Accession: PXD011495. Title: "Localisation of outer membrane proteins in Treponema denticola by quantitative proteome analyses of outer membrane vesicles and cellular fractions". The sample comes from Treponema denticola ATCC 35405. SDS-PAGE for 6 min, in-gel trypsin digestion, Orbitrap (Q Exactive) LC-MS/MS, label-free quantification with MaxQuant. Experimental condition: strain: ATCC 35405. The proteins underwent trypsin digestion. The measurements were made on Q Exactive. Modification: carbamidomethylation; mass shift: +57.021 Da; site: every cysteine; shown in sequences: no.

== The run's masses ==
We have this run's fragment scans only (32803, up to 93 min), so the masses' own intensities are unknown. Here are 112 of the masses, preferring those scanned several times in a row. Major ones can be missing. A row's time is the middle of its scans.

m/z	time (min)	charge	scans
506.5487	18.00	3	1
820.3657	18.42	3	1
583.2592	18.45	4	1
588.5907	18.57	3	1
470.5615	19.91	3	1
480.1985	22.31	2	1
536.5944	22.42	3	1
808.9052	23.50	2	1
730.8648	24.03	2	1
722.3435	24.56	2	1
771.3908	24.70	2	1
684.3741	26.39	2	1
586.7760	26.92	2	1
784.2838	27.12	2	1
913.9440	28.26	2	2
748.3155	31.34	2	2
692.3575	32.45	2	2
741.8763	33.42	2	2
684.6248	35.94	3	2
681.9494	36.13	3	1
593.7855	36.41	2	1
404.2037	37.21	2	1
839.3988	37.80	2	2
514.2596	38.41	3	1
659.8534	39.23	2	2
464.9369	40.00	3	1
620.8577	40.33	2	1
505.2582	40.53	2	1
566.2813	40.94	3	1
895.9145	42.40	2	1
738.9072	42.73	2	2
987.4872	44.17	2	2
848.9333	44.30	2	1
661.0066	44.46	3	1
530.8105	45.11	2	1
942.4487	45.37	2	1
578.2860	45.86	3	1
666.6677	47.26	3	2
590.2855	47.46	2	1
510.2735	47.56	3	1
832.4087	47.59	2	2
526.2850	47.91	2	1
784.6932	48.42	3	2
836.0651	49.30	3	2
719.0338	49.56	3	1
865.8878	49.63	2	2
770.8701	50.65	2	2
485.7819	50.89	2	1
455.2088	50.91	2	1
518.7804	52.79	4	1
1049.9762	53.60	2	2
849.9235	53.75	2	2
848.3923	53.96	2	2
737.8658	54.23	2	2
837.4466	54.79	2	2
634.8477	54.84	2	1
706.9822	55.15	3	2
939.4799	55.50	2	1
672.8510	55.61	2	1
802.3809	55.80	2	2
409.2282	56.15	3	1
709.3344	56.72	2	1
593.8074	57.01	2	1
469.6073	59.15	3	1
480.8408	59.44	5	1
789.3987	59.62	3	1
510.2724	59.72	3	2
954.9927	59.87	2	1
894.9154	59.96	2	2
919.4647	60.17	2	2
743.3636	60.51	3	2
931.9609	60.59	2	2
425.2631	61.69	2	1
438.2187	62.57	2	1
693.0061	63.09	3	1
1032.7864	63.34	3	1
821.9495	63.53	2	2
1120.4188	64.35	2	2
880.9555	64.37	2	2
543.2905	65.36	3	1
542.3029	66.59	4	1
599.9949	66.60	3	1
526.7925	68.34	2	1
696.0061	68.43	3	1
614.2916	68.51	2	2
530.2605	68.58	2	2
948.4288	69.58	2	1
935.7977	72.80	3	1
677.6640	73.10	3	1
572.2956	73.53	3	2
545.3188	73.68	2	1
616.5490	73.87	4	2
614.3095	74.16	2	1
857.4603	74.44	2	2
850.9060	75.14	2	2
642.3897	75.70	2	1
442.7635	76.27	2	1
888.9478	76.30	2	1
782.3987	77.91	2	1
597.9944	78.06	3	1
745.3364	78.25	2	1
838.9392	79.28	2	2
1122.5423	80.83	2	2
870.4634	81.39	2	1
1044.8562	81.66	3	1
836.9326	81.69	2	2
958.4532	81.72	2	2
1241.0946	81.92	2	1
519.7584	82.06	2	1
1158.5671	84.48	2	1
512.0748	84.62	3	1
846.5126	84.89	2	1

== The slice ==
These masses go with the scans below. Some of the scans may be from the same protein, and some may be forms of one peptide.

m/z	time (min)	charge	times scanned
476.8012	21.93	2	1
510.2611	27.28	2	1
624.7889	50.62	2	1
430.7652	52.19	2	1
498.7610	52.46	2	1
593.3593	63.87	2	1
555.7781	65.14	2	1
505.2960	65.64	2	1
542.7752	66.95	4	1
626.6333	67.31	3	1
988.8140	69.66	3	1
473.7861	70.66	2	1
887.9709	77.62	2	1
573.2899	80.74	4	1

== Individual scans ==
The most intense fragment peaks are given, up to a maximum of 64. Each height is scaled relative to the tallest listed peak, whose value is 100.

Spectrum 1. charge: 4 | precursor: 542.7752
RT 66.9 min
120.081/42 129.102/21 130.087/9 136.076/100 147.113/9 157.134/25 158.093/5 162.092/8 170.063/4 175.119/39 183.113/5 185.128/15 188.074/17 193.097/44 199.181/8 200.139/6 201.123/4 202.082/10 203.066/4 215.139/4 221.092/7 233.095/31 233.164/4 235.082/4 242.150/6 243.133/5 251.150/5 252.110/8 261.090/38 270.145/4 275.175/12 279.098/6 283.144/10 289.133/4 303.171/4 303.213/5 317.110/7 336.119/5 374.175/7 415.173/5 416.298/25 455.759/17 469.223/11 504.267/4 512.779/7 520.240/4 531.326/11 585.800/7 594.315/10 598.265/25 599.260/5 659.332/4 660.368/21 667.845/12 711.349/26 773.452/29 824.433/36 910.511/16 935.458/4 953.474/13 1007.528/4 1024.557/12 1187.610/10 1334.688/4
Annotated peaks: y1 +R at 175.119 | y2 +K at 303.213 | y3 +L at 416.298 | y4 +D at 531.326 | y5 +E at 660.368 | y6 +L at 773.452 | y7 +H at 910.511 | y7^2 at 455.759 | y8 +N at 1024.557 | y8^2 at 512.779 | y9 +Y at 1187.610 | y9^2 at 594.315 | y10 +F at 1334.688 | y10^2 at 667.845 | b2 +LA at 185.128 | b3 +G at 242.150 | b5 +YD at 520.240 | y1-NH3 at 158.093 | y3-NH3^2 at 200.139 | y8-NH3 at 1007.528 | y8-NH3^2 at 504.267 | y9-NH3^2 at 585.800 | y10-NH3^2 at 659.332 | a2 at 157.134 | int. GY-CO at 193.097 | int. SN at 202.082 | int. DS at 203.066 | int. LE-CO at 215.139 | int. GY at 221.092 | int. LE at 243.133 | int. HL at 251.150 | int. NH at 252.110 | int. YD at 279.098 | int. DSN at 317.110 | int. GYD at 336.119 | int. YNH at 415.173 | Imm-F at 120.081 | Imm-Y at 136.076
Peptide candidates:
* LAGYDSNLFYNHLEDLKR (confidence 99%)
Source protein: Tetratricopeptide repeat protein (TDE_1372, Q73MY4)

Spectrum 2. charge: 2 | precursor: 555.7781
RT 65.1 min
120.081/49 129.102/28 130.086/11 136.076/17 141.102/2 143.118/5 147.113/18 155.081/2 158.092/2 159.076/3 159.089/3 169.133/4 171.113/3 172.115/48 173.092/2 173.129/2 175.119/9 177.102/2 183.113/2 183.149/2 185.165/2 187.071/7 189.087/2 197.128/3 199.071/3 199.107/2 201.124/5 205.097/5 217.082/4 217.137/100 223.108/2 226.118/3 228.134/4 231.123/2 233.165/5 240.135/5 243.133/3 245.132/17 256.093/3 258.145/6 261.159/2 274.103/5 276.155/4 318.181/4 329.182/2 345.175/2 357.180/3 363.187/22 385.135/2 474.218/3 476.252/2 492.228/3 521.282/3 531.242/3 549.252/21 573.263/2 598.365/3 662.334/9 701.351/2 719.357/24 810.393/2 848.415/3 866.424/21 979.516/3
Annotated peaks: y1 +K at 147.113 | y2 +E at 276.155 | y3 +S at 363.187 | y4 +E at 492.228 | y5 +G at 549.252 | y6 +L at 662.334 | y7 +G at 719.357 | y8 +F at 866.424 | y9 +L at 979.516 | b2 +ML at 245.132 | y1-H2O at 129.102 | y1-NH3 at 130.086 | y2-H2O at 258.145 | y3-H2O at 345.175 | y4-H2O at 474.218 | y5-H2O at 531.242 | y7-H2O at 701.351 | y8-H2O at 848.415 | a2 at 217.137 | int. GL-CO at 143.118 | int. GE-CO at 159.076 | int. GL at 171.113 | int. FG-CO at 177.102 | int. GE at 187.071 | int. ES-CO at 189.087 | int. ES-H2O at 199.071 | int. FG at 205.097 | int. ES at 217.082 | int. GLG at 228.134 | int. LF-CO at 233.165 | int. GES-H2O at 256.093 | int. LF at 261.159 | int. GES at 274.103 | int. LFG at 318.181 | int. GLGE at 357.180 | Imm-F at 120.081
Peptide candidates:
* MLFGLGESEK (confidence 99%)
Source protein: Tetratricopeptide repeat protein (TDE_1372, Q73MY4)

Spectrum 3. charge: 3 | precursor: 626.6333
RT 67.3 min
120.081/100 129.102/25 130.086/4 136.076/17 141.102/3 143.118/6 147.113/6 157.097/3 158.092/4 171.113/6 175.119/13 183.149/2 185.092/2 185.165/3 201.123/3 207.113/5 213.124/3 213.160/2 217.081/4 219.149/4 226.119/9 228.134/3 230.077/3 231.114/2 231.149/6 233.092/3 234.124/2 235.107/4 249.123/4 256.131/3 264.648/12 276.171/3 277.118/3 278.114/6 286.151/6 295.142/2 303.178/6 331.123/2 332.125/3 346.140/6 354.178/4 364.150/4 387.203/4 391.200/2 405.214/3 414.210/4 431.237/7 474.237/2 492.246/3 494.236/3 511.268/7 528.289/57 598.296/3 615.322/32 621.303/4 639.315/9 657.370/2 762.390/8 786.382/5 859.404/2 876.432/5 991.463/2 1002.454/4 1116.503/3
Annotated peaks: y1 +R at 175.119 | y2 +Q at 303.178 | y3 +Q at 431.237 | y4 +P at 528.289 | y4^2 at 264.648 | y5 +S at 615.322 | y6 +F at 762.390 | y7 +N at 876.432 | y8 +D at 991.463 | b2 +KF at 276.171 | b3 +E at 405.214 | b4 +S at 492.246 | b5 +F at 639.315 | b6 +F at 786.382 | b8 +TD at 1002.454 | b9 +N at 1116.503 | y1-NH3 at 158.092 | y2-NH3 at 286.151 | y3-NH3 at 414.210 | y4-NH3 at 511.268 | y5-NH3 at 598.296 | y7-NH3 at 859.404 | b3-H2O at 387.203 | b4-H2O at 474.237 | b5-H2O at 621.303 | int. SP-CO at 157.097 | int. SP at 185.092 | int. SF-CO at 207.113 | int. ES at 217.081 | int. PQ at 226.119 | int. DN at 230.077 | int. FT-H2O at 231.114 | int. SF at 235.107 | int. FT at 249.123 | int. FE at 277.118 | int. FF at 295.142 | int. TDN at 331.123 | int. FES-H2O at 346.140 | int. PQQ at 354.178 | int. FES at 364.150 | Imm-F at 120.081
Peptide candidates:
* KFESFFTDNFSPQQR (confidence 99%)
Source protein: Tetratricopeptide repeat protein (TDE_1372, Q73MY4)

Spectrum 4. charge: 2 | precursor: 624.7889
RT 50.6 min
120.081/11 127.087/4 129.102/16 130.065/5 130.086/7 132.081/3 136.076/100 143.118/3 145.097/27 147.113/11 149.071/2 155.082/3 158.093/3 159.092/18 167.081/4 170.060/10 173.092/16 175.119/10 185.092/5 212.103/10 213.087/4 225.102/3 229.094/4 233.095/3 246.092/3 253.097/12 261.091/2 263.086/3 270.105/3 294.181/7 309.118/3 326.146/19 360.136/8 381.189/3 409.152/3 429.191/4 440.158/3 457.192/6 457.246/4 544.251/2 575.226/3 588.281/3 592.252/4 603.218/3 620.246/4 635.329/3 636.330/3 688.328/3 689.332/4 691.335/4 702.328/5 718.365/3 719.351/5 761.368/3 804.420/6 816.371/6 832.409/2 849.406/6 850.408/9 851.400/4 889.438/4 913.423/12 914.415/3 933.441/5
Annotated peaks: y1 +K at 147.113 | y2 +F at 294.181 | y3 +Y at 457.246 | y4 +M at 588.281 | y5 +N at 702.328 | y6 +N at 816.371 | y7 +P at 913.423 | b2 +TA at 173.092 | y1-H2O at 129.102 | y1-NH3 at 130.086 | b2-H2O at 155.082 | a2 at 145.097 | int. PN at 212.103 | int. NN at 229.094 | int. NM at 246.092 | int. PNN at 326.146 | int. NNM at 360.136 | int. NMY at 409.152 | int. PNNMY at 620.246 | Imm-F at 120.081 | Imm-Y at 136.076
Peptide candidates:
* TAYPNNMYFK (confidence 99%)
Source protein: Tetratricopeptide repeat protein (TDE_1372, Q73MY4)

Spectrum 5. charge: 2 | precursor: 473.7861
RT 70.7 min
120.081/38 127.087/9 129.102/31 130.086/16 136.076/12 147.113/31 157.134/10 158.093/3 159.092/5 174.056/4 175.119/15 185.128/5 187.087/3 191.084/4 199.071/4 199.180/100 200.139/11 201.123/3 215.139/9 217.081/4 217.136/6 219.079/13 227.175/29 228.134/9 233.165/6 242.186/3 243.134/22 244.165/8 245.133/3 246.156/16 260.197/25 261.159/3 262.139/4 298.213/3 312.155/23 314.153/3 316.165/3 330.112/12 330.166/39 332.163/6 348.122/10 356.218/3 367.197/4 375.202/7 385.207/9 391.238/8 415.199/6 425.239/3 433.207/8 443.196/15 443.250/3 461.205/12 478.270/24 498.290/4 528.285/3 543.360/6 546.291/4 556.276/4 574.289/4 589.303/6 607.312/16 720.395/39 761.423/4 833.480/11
Annotated peaks: y1 +K at 147.113 | y2 +I at 260.197 | y3 +M at 391.238 | y4 +S at 478.270 | y5 +E at 607.312 | y6 +L at 720.395 | y7 +L at 833.480 | b2 +LL at 227.175 | y1-H2O at 129.102 | y1-NH3 at 130.086 | y2-H2O at 242.186 | y5-H2O at 589.303 | a2 at 199.180 | int. LES-H2O at 312.155 | int. SMI-H2O at 314.153 | int. ESM-H2O at 330.112 | int. LES at 330.166 | int. SMI at 332.163 | int. ESM at 348.122 | int. LLE at 356.218 | int. LLES at 443.250 | int. LESM at 461.205
Peptide candidates:
* LLLESMIK (confidence 99%)
Source protein: Tetratricopeptide repeat protein (TDE_1372, Q73MY4)

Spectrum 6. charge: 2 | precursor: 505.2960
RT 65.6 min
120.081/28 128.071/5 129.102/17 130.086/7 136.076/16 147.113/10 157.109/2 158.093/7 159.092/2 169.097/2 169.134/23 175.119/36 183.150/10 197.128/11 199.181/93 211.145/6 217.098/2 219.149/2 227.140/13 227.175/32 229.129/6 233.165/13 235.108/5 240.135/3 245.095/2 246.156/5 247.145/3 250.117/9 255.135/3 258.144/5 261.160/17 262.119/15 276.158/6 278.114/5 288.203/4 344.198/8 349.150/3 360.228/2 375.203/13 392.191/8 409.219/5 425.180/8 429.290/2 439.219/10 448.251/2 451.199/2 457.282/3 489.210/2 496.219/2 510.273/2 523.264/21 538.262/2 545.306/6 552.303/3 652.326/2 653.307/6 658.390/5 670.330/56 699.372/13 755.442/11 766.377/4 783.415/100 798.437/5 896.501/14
Annotated peaks: y1 +R at 175.119 | y2 +A at 246.156 | y3 +Y at 409.219 | y4 +N at 523.264 | y5 +F at 670.330 | y6 +I at 783.415 | y7 +I at 896.501 | b2 +II at 227.175 | y1-H2O at 157.109 | y1-NH3 at 158.093 | y2-NH3 at 229.129 | y3-NH3 at 392.191 | y5-NH3 at 653.307 | a2 at 199.181 | int. IF-CO at 233.165 | int. YA at 235.108 | int. NY-CO at 250.117 | int. IF at 261.160 | int. FN at 262.119 | int. NY at 278.114 | int. NYA at 349.150 | int. IFN at 375.203 | int. FNY at 425.180 | int. FNYA at 496.219 | int. IFNY at 538.262 | Imm-F at 120.081 | Imm-Y at 136.076
Peptide candidates:
* IIIFNYAR (confidence 99%)
Source protein: Tetratricopeptide repeat protein (TDE_1372, Q73MY4)
Another precursor seems to contribute: IPVFLYEK [z=2] - y1 at 147.113 | b2 at 211.145 | y2 at 276.158 | y3 at 439.219 | b4 at 457.282 | y4 at 552.303 | y5 at 699.372 | y6 at 798.437

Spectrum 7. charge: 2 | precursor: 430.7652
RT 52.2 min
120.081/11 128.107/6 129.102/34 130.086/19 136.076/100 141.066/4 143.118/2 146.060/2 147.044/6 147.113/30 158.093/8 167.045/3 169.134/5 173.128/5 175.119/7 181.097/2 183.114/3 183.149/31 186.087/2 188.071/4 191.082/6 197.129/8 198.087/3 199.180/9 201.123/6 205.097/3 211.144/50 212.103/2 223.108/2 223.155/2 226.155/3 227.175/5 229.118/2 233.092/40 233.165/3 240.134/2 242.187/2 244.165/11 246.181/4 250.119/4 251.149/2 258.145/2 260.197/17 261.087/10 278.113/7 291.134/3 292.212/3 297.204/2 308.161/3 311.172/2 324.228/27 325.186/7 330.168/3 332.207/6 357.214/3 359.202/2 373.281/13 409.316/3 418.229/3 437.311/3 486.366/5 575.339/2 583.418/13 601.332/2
Annotated peaks: y1 +K at 147.113 | y2 +L at 260.197 | y3 +I at 373.281 | y4 +I at 486.366 | y5 +P at 583.418 | y5^2 at 292.212 | b2 +YN at 278.113 | b5 +PII at 601.332 | y1-H2O at 129.102 | y1-NH3 at 130.086 | y2-H2O at 242.187 | b2-NH3 at 261.087 | a2 at 250.119 | int. PII at 324.228 | int. NPI at 325.186 | int. PIIL at 437.311 | Imm-Y at 136.076
Peptide candidates:
* YNPIILK (confidence 99%)
Source protein: Tetratricopeptide repeat protein (TDE_1372, Q73MY4)

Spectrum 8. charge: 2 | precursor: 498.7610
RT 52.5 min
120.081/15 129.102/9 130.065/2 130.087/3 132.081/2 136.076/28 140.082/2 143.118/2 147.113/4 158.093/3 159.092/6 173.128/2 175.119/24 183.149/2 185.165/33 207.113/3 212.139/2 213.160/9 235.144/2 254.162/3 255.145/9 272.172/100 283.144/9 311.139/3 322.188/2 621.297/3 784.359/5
Annotated peaks: y1 +R at 175.119 | y2 +P at 272.172 | y5 +FSD at 621.297 | y6 +Y at 784.359 | b2 +LV at 213.160 | y1-NH3 at 158.093 | y2-H2O at 254.162 | y2-NH3 at 255.145 | a2 at 185.165 | int. YF-CO at 283.144 | int. YF at 311.139 | Imm-F at 120.081 | Imm-Y at 136.076
Peptide candidates:
* LVYFSDPR (confidence 70%)
Source protein: Tetratricopeptide repeat protein (TDE_1372, Q73MY4), if the peptide is right

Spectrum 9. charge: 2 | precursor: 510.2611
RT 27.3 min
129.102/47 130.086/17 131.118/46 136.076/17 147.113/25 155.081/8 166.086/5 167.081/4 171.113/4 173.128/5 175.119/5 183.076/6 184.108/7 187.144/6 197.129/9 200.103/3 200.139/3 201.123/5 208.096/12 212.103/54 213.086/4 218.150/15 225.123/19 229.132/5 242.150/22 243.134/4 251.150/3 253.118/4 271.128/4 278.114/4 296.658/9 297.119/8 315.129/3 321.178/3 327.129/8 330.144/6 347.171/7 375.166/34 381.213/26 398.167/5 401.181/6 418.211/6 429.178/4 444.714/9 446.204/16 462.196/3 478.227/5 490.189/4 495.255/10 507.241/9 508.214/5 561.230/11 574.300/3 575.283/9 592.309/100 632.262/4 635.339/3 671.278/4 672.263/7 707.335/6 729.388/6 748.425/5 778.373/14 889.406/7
Annotated peaks: y1 +K at 147.113 | y2 +A at 218.150 | y3 +Y at 381.213 | y4 +N at 495.255 | y5 +P at 592.309 | y5^2 at 296.658 | y6 +D at 707.335 | y7 +A at 778.373 | b2 +IQ at 242.150 | y1-H2O at 129.102 | y1-NH3 at 130.086 | y2-H2O at 200.139 | y2-NH3 at 201.123 | y4-NH3 at 478.227 | y5-NH3 at 575.283 | y8-NH3 at 889.406 | y8-H2O^2 at 444.714 | b2-NH3 at 225.123 | int. PN-CO at 184.108 | int. QA at 200.103 | int. PN at 212.103 | int. DP at 213.086 | int. NY at 278.114 | int. QAD at 315.129 | int. DPN at 327.129 | int. PNY at 375.166 | int. ADPN at 398.167 | int. PNYA at 446.204 | Imm-Y at 136.076
Peptide candidates:
* IQADPNYAK (confidence 99%)
Source protein: Tetratricopeptide repeat protein (TDE_1372, Q73MY4)

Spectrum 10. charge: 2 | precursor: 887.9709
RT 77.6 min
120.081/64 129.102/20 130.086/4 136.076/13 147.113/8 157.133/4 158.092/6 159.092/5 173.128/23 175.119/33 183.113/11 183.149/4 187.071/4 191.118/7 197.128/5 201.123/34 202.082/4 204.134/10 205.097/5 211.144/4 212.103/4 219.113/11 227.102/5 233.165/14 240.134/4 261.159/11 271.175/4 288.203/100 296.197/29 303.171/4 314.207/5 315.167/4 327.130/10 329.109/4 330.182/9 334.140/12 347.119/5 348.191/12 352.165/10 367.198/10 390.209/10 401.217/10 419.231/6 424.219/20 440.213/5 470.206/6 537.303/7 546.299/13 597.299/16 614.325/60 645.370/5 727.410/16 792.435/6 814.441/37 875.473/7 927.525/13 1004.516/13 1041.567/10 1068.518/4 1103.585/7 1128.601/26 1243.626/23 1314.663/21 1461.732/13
Annotated peaks: y1 +R at 175.119 | y2 +L at 288.203 | y5 +PND at 614.325 | y6 +L at 727.410 | y7 +S at 814.441 | y8 +L at 927.525 | y9 +N at 1041.567 | y10 +S at 1128.601 | y11 +D at 1243.626 | y12 +A at 1314.663 | y13 +F at 1461.732 | b2 +IS at 201.123 | b3 +I at 314.207 | y1-NH3 at 158.092 | y2-NH3 at 271.175 | y5-NH3 at 597.299 | b2-H2O at 183.113 | b3-H2O at 296.197 | a2 at 173.128 | int. LP-CO at 183.149 | int. AD at 187.071 | int. FA-CO at 191.118 | int. SN at 202.082 | int. LP at 211.144 | int. PN at 212.103 | int. FA at 219.113 | int. IF-CO at 233.165 | int. IF at 261.159 | int. SNL at 315.167 | int. PND at 327.130 | int. SIF-H2O at 330.182 | int. FAD at 334.140 | int. SIF at 348.191 | int. SIFA at 419.231 | int. LPND at 440.213 | Imm-F at 120.081
Peptide candidates:
* ISIFADSNLSLPNDLR (confidence 99%)
Source protein: Tetratricopeptide repeat protein (TDE_1372, Q73MY4)

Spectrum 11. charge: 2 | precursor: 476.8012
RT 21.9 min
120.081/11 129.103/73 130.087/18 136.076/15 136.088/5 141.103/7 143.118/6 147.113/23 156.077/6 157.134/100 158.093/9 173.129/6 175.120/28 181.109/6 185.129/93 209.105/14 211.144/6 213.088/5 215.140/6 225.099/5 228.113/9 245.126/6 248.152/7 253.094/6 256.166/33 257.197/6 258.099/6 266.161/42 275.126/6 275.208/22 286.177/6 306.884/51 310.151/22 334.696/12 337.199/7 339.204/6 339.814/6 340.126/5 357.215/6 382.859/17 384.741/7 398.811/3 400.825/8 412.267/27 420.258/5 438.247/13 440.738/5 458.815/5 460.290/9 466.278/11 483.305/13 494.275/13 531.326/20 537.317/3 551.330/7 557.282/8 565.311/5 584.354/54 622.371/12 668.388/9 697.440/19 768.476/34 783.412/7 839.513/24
Annotated peaks: y1 +K at 147.113 | y2 +K at 275.208 | y3 +H at 412.267 | y4 +A at 483.305 | y5 +T at 584.354 | y6 +I at 697.440 | y7 +A at 768.476 | y7^2 at 384.741 | y8 +A at 839.513 | y8^2 at 420.258 | b2 +LA at 185.129 | b3 +A at 256.166 | y1-H2O at 129.103 | y1-NH3 at 130.087 | y2-H2O at 257.197 | y4-NH3 at 466.278 | a2 at 157.134 | int. AH-CO at 181.109 | int. AH at 209.105 | int. IT at 215.140 | int. HK at 266.161 | int. AIT at 286.177 | int. TAH at 310.151 | int. AHK at 337.199 | int. AAIT at 357.215 | int. TAHK at 438.247
Peptide candidates:
* LAAITAHKK (confidence 99%)
Source protein: Tetratricopeptide repeat protein (TDE_1372, Q73MY4)

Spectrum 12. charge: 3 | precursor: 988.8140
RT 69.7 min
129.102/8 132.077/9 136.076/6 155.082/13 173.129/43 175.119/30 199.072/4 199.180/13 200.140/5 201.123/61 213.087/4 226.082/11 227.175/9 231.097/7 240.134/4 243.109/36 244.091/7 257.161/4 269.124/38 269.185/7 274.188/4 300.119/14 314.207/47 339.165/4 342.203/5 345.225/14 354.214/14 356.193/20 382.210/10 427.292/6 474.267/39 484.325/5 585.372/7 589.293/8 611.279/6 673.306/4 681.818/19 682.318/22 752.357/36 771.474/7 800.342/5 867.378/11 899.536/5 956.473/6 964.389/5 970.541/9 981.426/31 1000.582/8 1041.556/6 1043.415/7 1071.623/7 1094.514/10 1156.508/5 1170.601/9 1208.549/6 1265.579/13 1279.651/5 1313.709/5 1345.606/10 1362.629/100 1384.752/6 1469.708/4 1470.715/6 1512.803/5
Annotated peaks: y1 +R at 175.119 | y2 +V at 274.188 | y3 +A at 345.225 | y4 +E at 474.267 | y5 +D at 589.293 | y6 +Y at 752.357 | y7 +D at 867.378 | y8 +N at 981.426 | y9 +I at 1094.514 | y10 +N at 1208.549 | y11 +G at 1265.579 | y12 +P at 1362.629 | y12^2 at 681.818 | b2 +SL at 201.123 | b3 +L at 314.207 | b4 +I at 427.292 | b9 at 1041.556 | b10 +E at 1170.601 | y2-NH3 at 257.161 | y12-NH3 at 1345.606 | y12-NH3^2 at 673.306 | b13-H2O at 1469.708 | a2 at 173.129 | int. PG at 155.082 | int. LL-CO at 199.180 | int. ET-H2O at 213.087 | int. LL at 227.175 | int. ET at 231.097 | int. DQ at 244.091 | int. PGN at 269.124 | int. LID at 342.203 | int. IPGN at 382.210 | int. PGNIND at 611.279 | Imm-Y at 136.076 | y12^2 iso1 at 682.318 | b13-H2O iso1 at 1470.715
Peptide candidates:
* SLLIDQKNEETESIPGNINDYDEAVR at M+2 (confidence 99%)
Source protein: Tetratricopeptide repeat protein (TDE_1372, Q73MY4)

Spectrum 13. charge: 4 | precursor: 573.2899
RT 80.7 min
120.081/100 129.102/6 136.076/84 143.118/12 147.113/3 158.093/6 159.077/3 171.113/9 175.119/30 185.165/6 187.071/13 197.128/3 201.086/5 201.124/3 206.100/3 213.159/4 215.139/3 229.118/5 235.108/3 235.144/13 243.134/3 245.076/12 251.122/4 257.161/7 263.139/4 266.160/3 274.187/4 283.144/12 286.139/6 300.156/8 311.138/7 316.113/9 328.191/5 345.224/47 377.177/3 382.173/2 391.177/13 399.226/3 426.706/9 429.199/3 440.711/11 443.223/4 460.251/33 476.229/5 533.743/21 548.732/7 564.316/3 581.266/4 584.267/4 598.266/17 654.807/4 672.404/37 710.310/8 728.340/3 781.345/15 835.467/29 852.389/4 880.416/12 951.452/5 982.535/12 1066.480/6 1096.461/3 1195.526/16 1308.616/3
Annotated peaks: y1 +R at 175.119 | y2 +V at 274.187 | y3 +A at 345.224 | y4 +D at 460.251 | y6 +VL at 672.404 | y7 +Y at 835.467 | y8 +F at 982.535 | b2 +HK at 266.160 | b5 +DEA at 581.266 | b6 +E at 710.310 | b7 +A at 781.345 | b7^2 at 391.177 | b8 +V at 880.416 | b8^2 at 440.711 | b9 +A at 951.452 | b9^2 at 476.229 | b10 +D at 1066.480 | b10^2 at 533.743 | b11 +E at 1195.526 | b11^2 at 598.266 | b12 +I at 1308.616 | b12^2 at 654.807 | b13^2 +F at 728.340 | y1-NH3 at 158.093 | y2-NH3 at 257.161 | y4-NH3 at 443.223 | y6-NH3^2 at 328.191 | b7-H2O^2 at 382.173 | int. AV-CO at 143.118 | int. AD-CO at 159.077 | int. AV at 171.113 | int. VL-CO at 185.165 | int. AD at 187.071 | int. EA at 201.086 | int. LD-CO at 201.124 | int. VL at 213.159 | int. EI-CO at 215.139 | int. LD at 229.118 | int. YV-CO at 235.144 | int. EI at 243.134 | int. DE at 245.076 | int. YV at 263.139 | int. FY-CO at 283.144 | int. VAD at 286.139 | int. EAV at 300.156 | int. FY at 311.138 | int. DEA at 316.113 | int. VLDA at 399.226 | int. ADEI at 429.199 | Imm-F at 120.081 | Imm-Y at 136.076
Peptide candidates:
* HKDEAEAVADEIFYVLDAVR (confidence 99%)
Source protein: Tetratricopeptide repeat protein (TDE_1372, Q73MY4)

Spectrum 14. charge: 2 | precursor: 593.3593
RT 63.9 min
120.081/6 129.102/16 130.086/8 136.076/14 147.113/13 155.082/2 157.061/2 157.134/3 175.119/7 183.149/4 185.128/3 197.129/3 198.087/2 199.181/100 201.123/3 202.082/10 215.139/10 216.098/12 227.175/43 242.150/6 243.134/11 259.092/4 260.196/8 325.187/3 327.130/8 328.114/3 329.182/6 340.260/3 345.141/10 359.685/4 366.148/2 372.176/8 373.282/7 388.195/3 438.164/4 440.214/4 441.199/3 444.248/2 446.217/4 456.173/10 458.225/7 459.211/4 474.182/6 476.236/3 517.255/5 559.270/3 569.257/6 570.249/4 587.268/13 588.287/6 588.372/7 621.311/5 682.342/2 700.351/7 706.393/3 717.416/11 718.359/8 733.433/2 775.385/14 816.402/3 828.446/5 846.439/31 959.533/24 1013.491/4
Annotated peaks: y1 +K at 147.113 | y2 +I at 260.196 | y3 +I at 373.282 | y5 +SQ at 588.372 | y6 +E at 717.416 | y8 +IE at 959.533 | b2 +LI at 227.175 | b3 +I at 340.260 | y1-H2O at 129.102 | y1-NH3 at 130.086 | y7-H2O at 828.446 | a2 at 199.181 | int. SQ-H2O at 198.087 | int. IE-CO at 215.139 | int. SQ at 216.098 | int. QI at 242.150 | int. IE at 243.134 | int. EE at 259.092 | int. ESQ-H2O at 327.130 | int. SQI at 329.182 | int. ESQ at 345.141 | int. IEE at 372.176 | int. ESQI at 458.225 | int. IEES at 459.211 | int. EESQ at 474.182
Peptide candidates:
* LIIEESQIIK (confidence 99%)
Source protein: Tetratricopeptide repeat protein (TDE_1372, Q73MY4)

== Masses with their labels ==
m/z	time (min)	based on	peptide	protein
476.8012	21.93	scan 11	LAAITAHKK	Tetratricopeptide repeat protein (Q73MY4)
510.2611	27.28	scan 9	IQADPNYAK	Tetratricopeptide repeat protein (Q73MY4)
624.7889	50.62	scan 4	TAYPNNMYFK	Tetratricopeptide repeat protein (Q73MY4)
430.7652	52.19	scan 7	YNPIILK	Tetratricopeptide repeat protein (Q73MY4)
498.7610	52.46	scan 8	LVYFSDPR (uncertain)	Tetratricopeptide repeat protein (Q73MY4), if the peptide is right
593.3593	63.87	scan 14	LIIEESQIIK	Tetratricopeptide repeat protein (Q73MY4)
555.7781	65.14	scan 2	MLFGLGESEK	Tetratricopeptide repeat protein (Q73MY4)
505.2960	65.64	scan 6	IIIFNYAR	Tetratricopeptide repeat protein (Q73MY4)
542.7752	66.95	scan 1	LAGYDSNLFYNHLEDLKR	Tetratricopeptide repeat protein (Q73MY4)
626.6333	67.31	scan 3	KFESFFTDNFSPQQR	Tetratricopeptide repeat protein (Q73MY4)
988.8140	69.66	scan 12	SLLIDQKNEETESIPGNINDYDEAVR at M+2	Tetratricopeptide repeat protein (Q73MY4)
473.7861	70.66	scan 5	LLLESMIK	Tetratricopeptide repeat protein (Q73MY4)
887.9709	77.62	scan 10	ISIFADSNLSLPNDLR	Tetratricopeptide repeat protein (Q73MY4)
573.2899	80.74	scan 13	HKDEAEAVADEIFYVLDAVR	Tetratricopeptide repeat protein (Q73MY4)

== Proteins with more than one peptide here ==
- Scans 1, 2, 3, 4, 5, 6, 7, 9, 10, 11, 12, 13 and 14: 13 peptides of Tetratricopeptide repeat protein (TDE_1372, Q73MY4). These scans cover residues 22-31, 127-168, 175-194, 213-222, 224-232, 269-294, 367-374, 395-412, 430-436 and 488-503 of its 554 residues. Scan 8 may belong here too.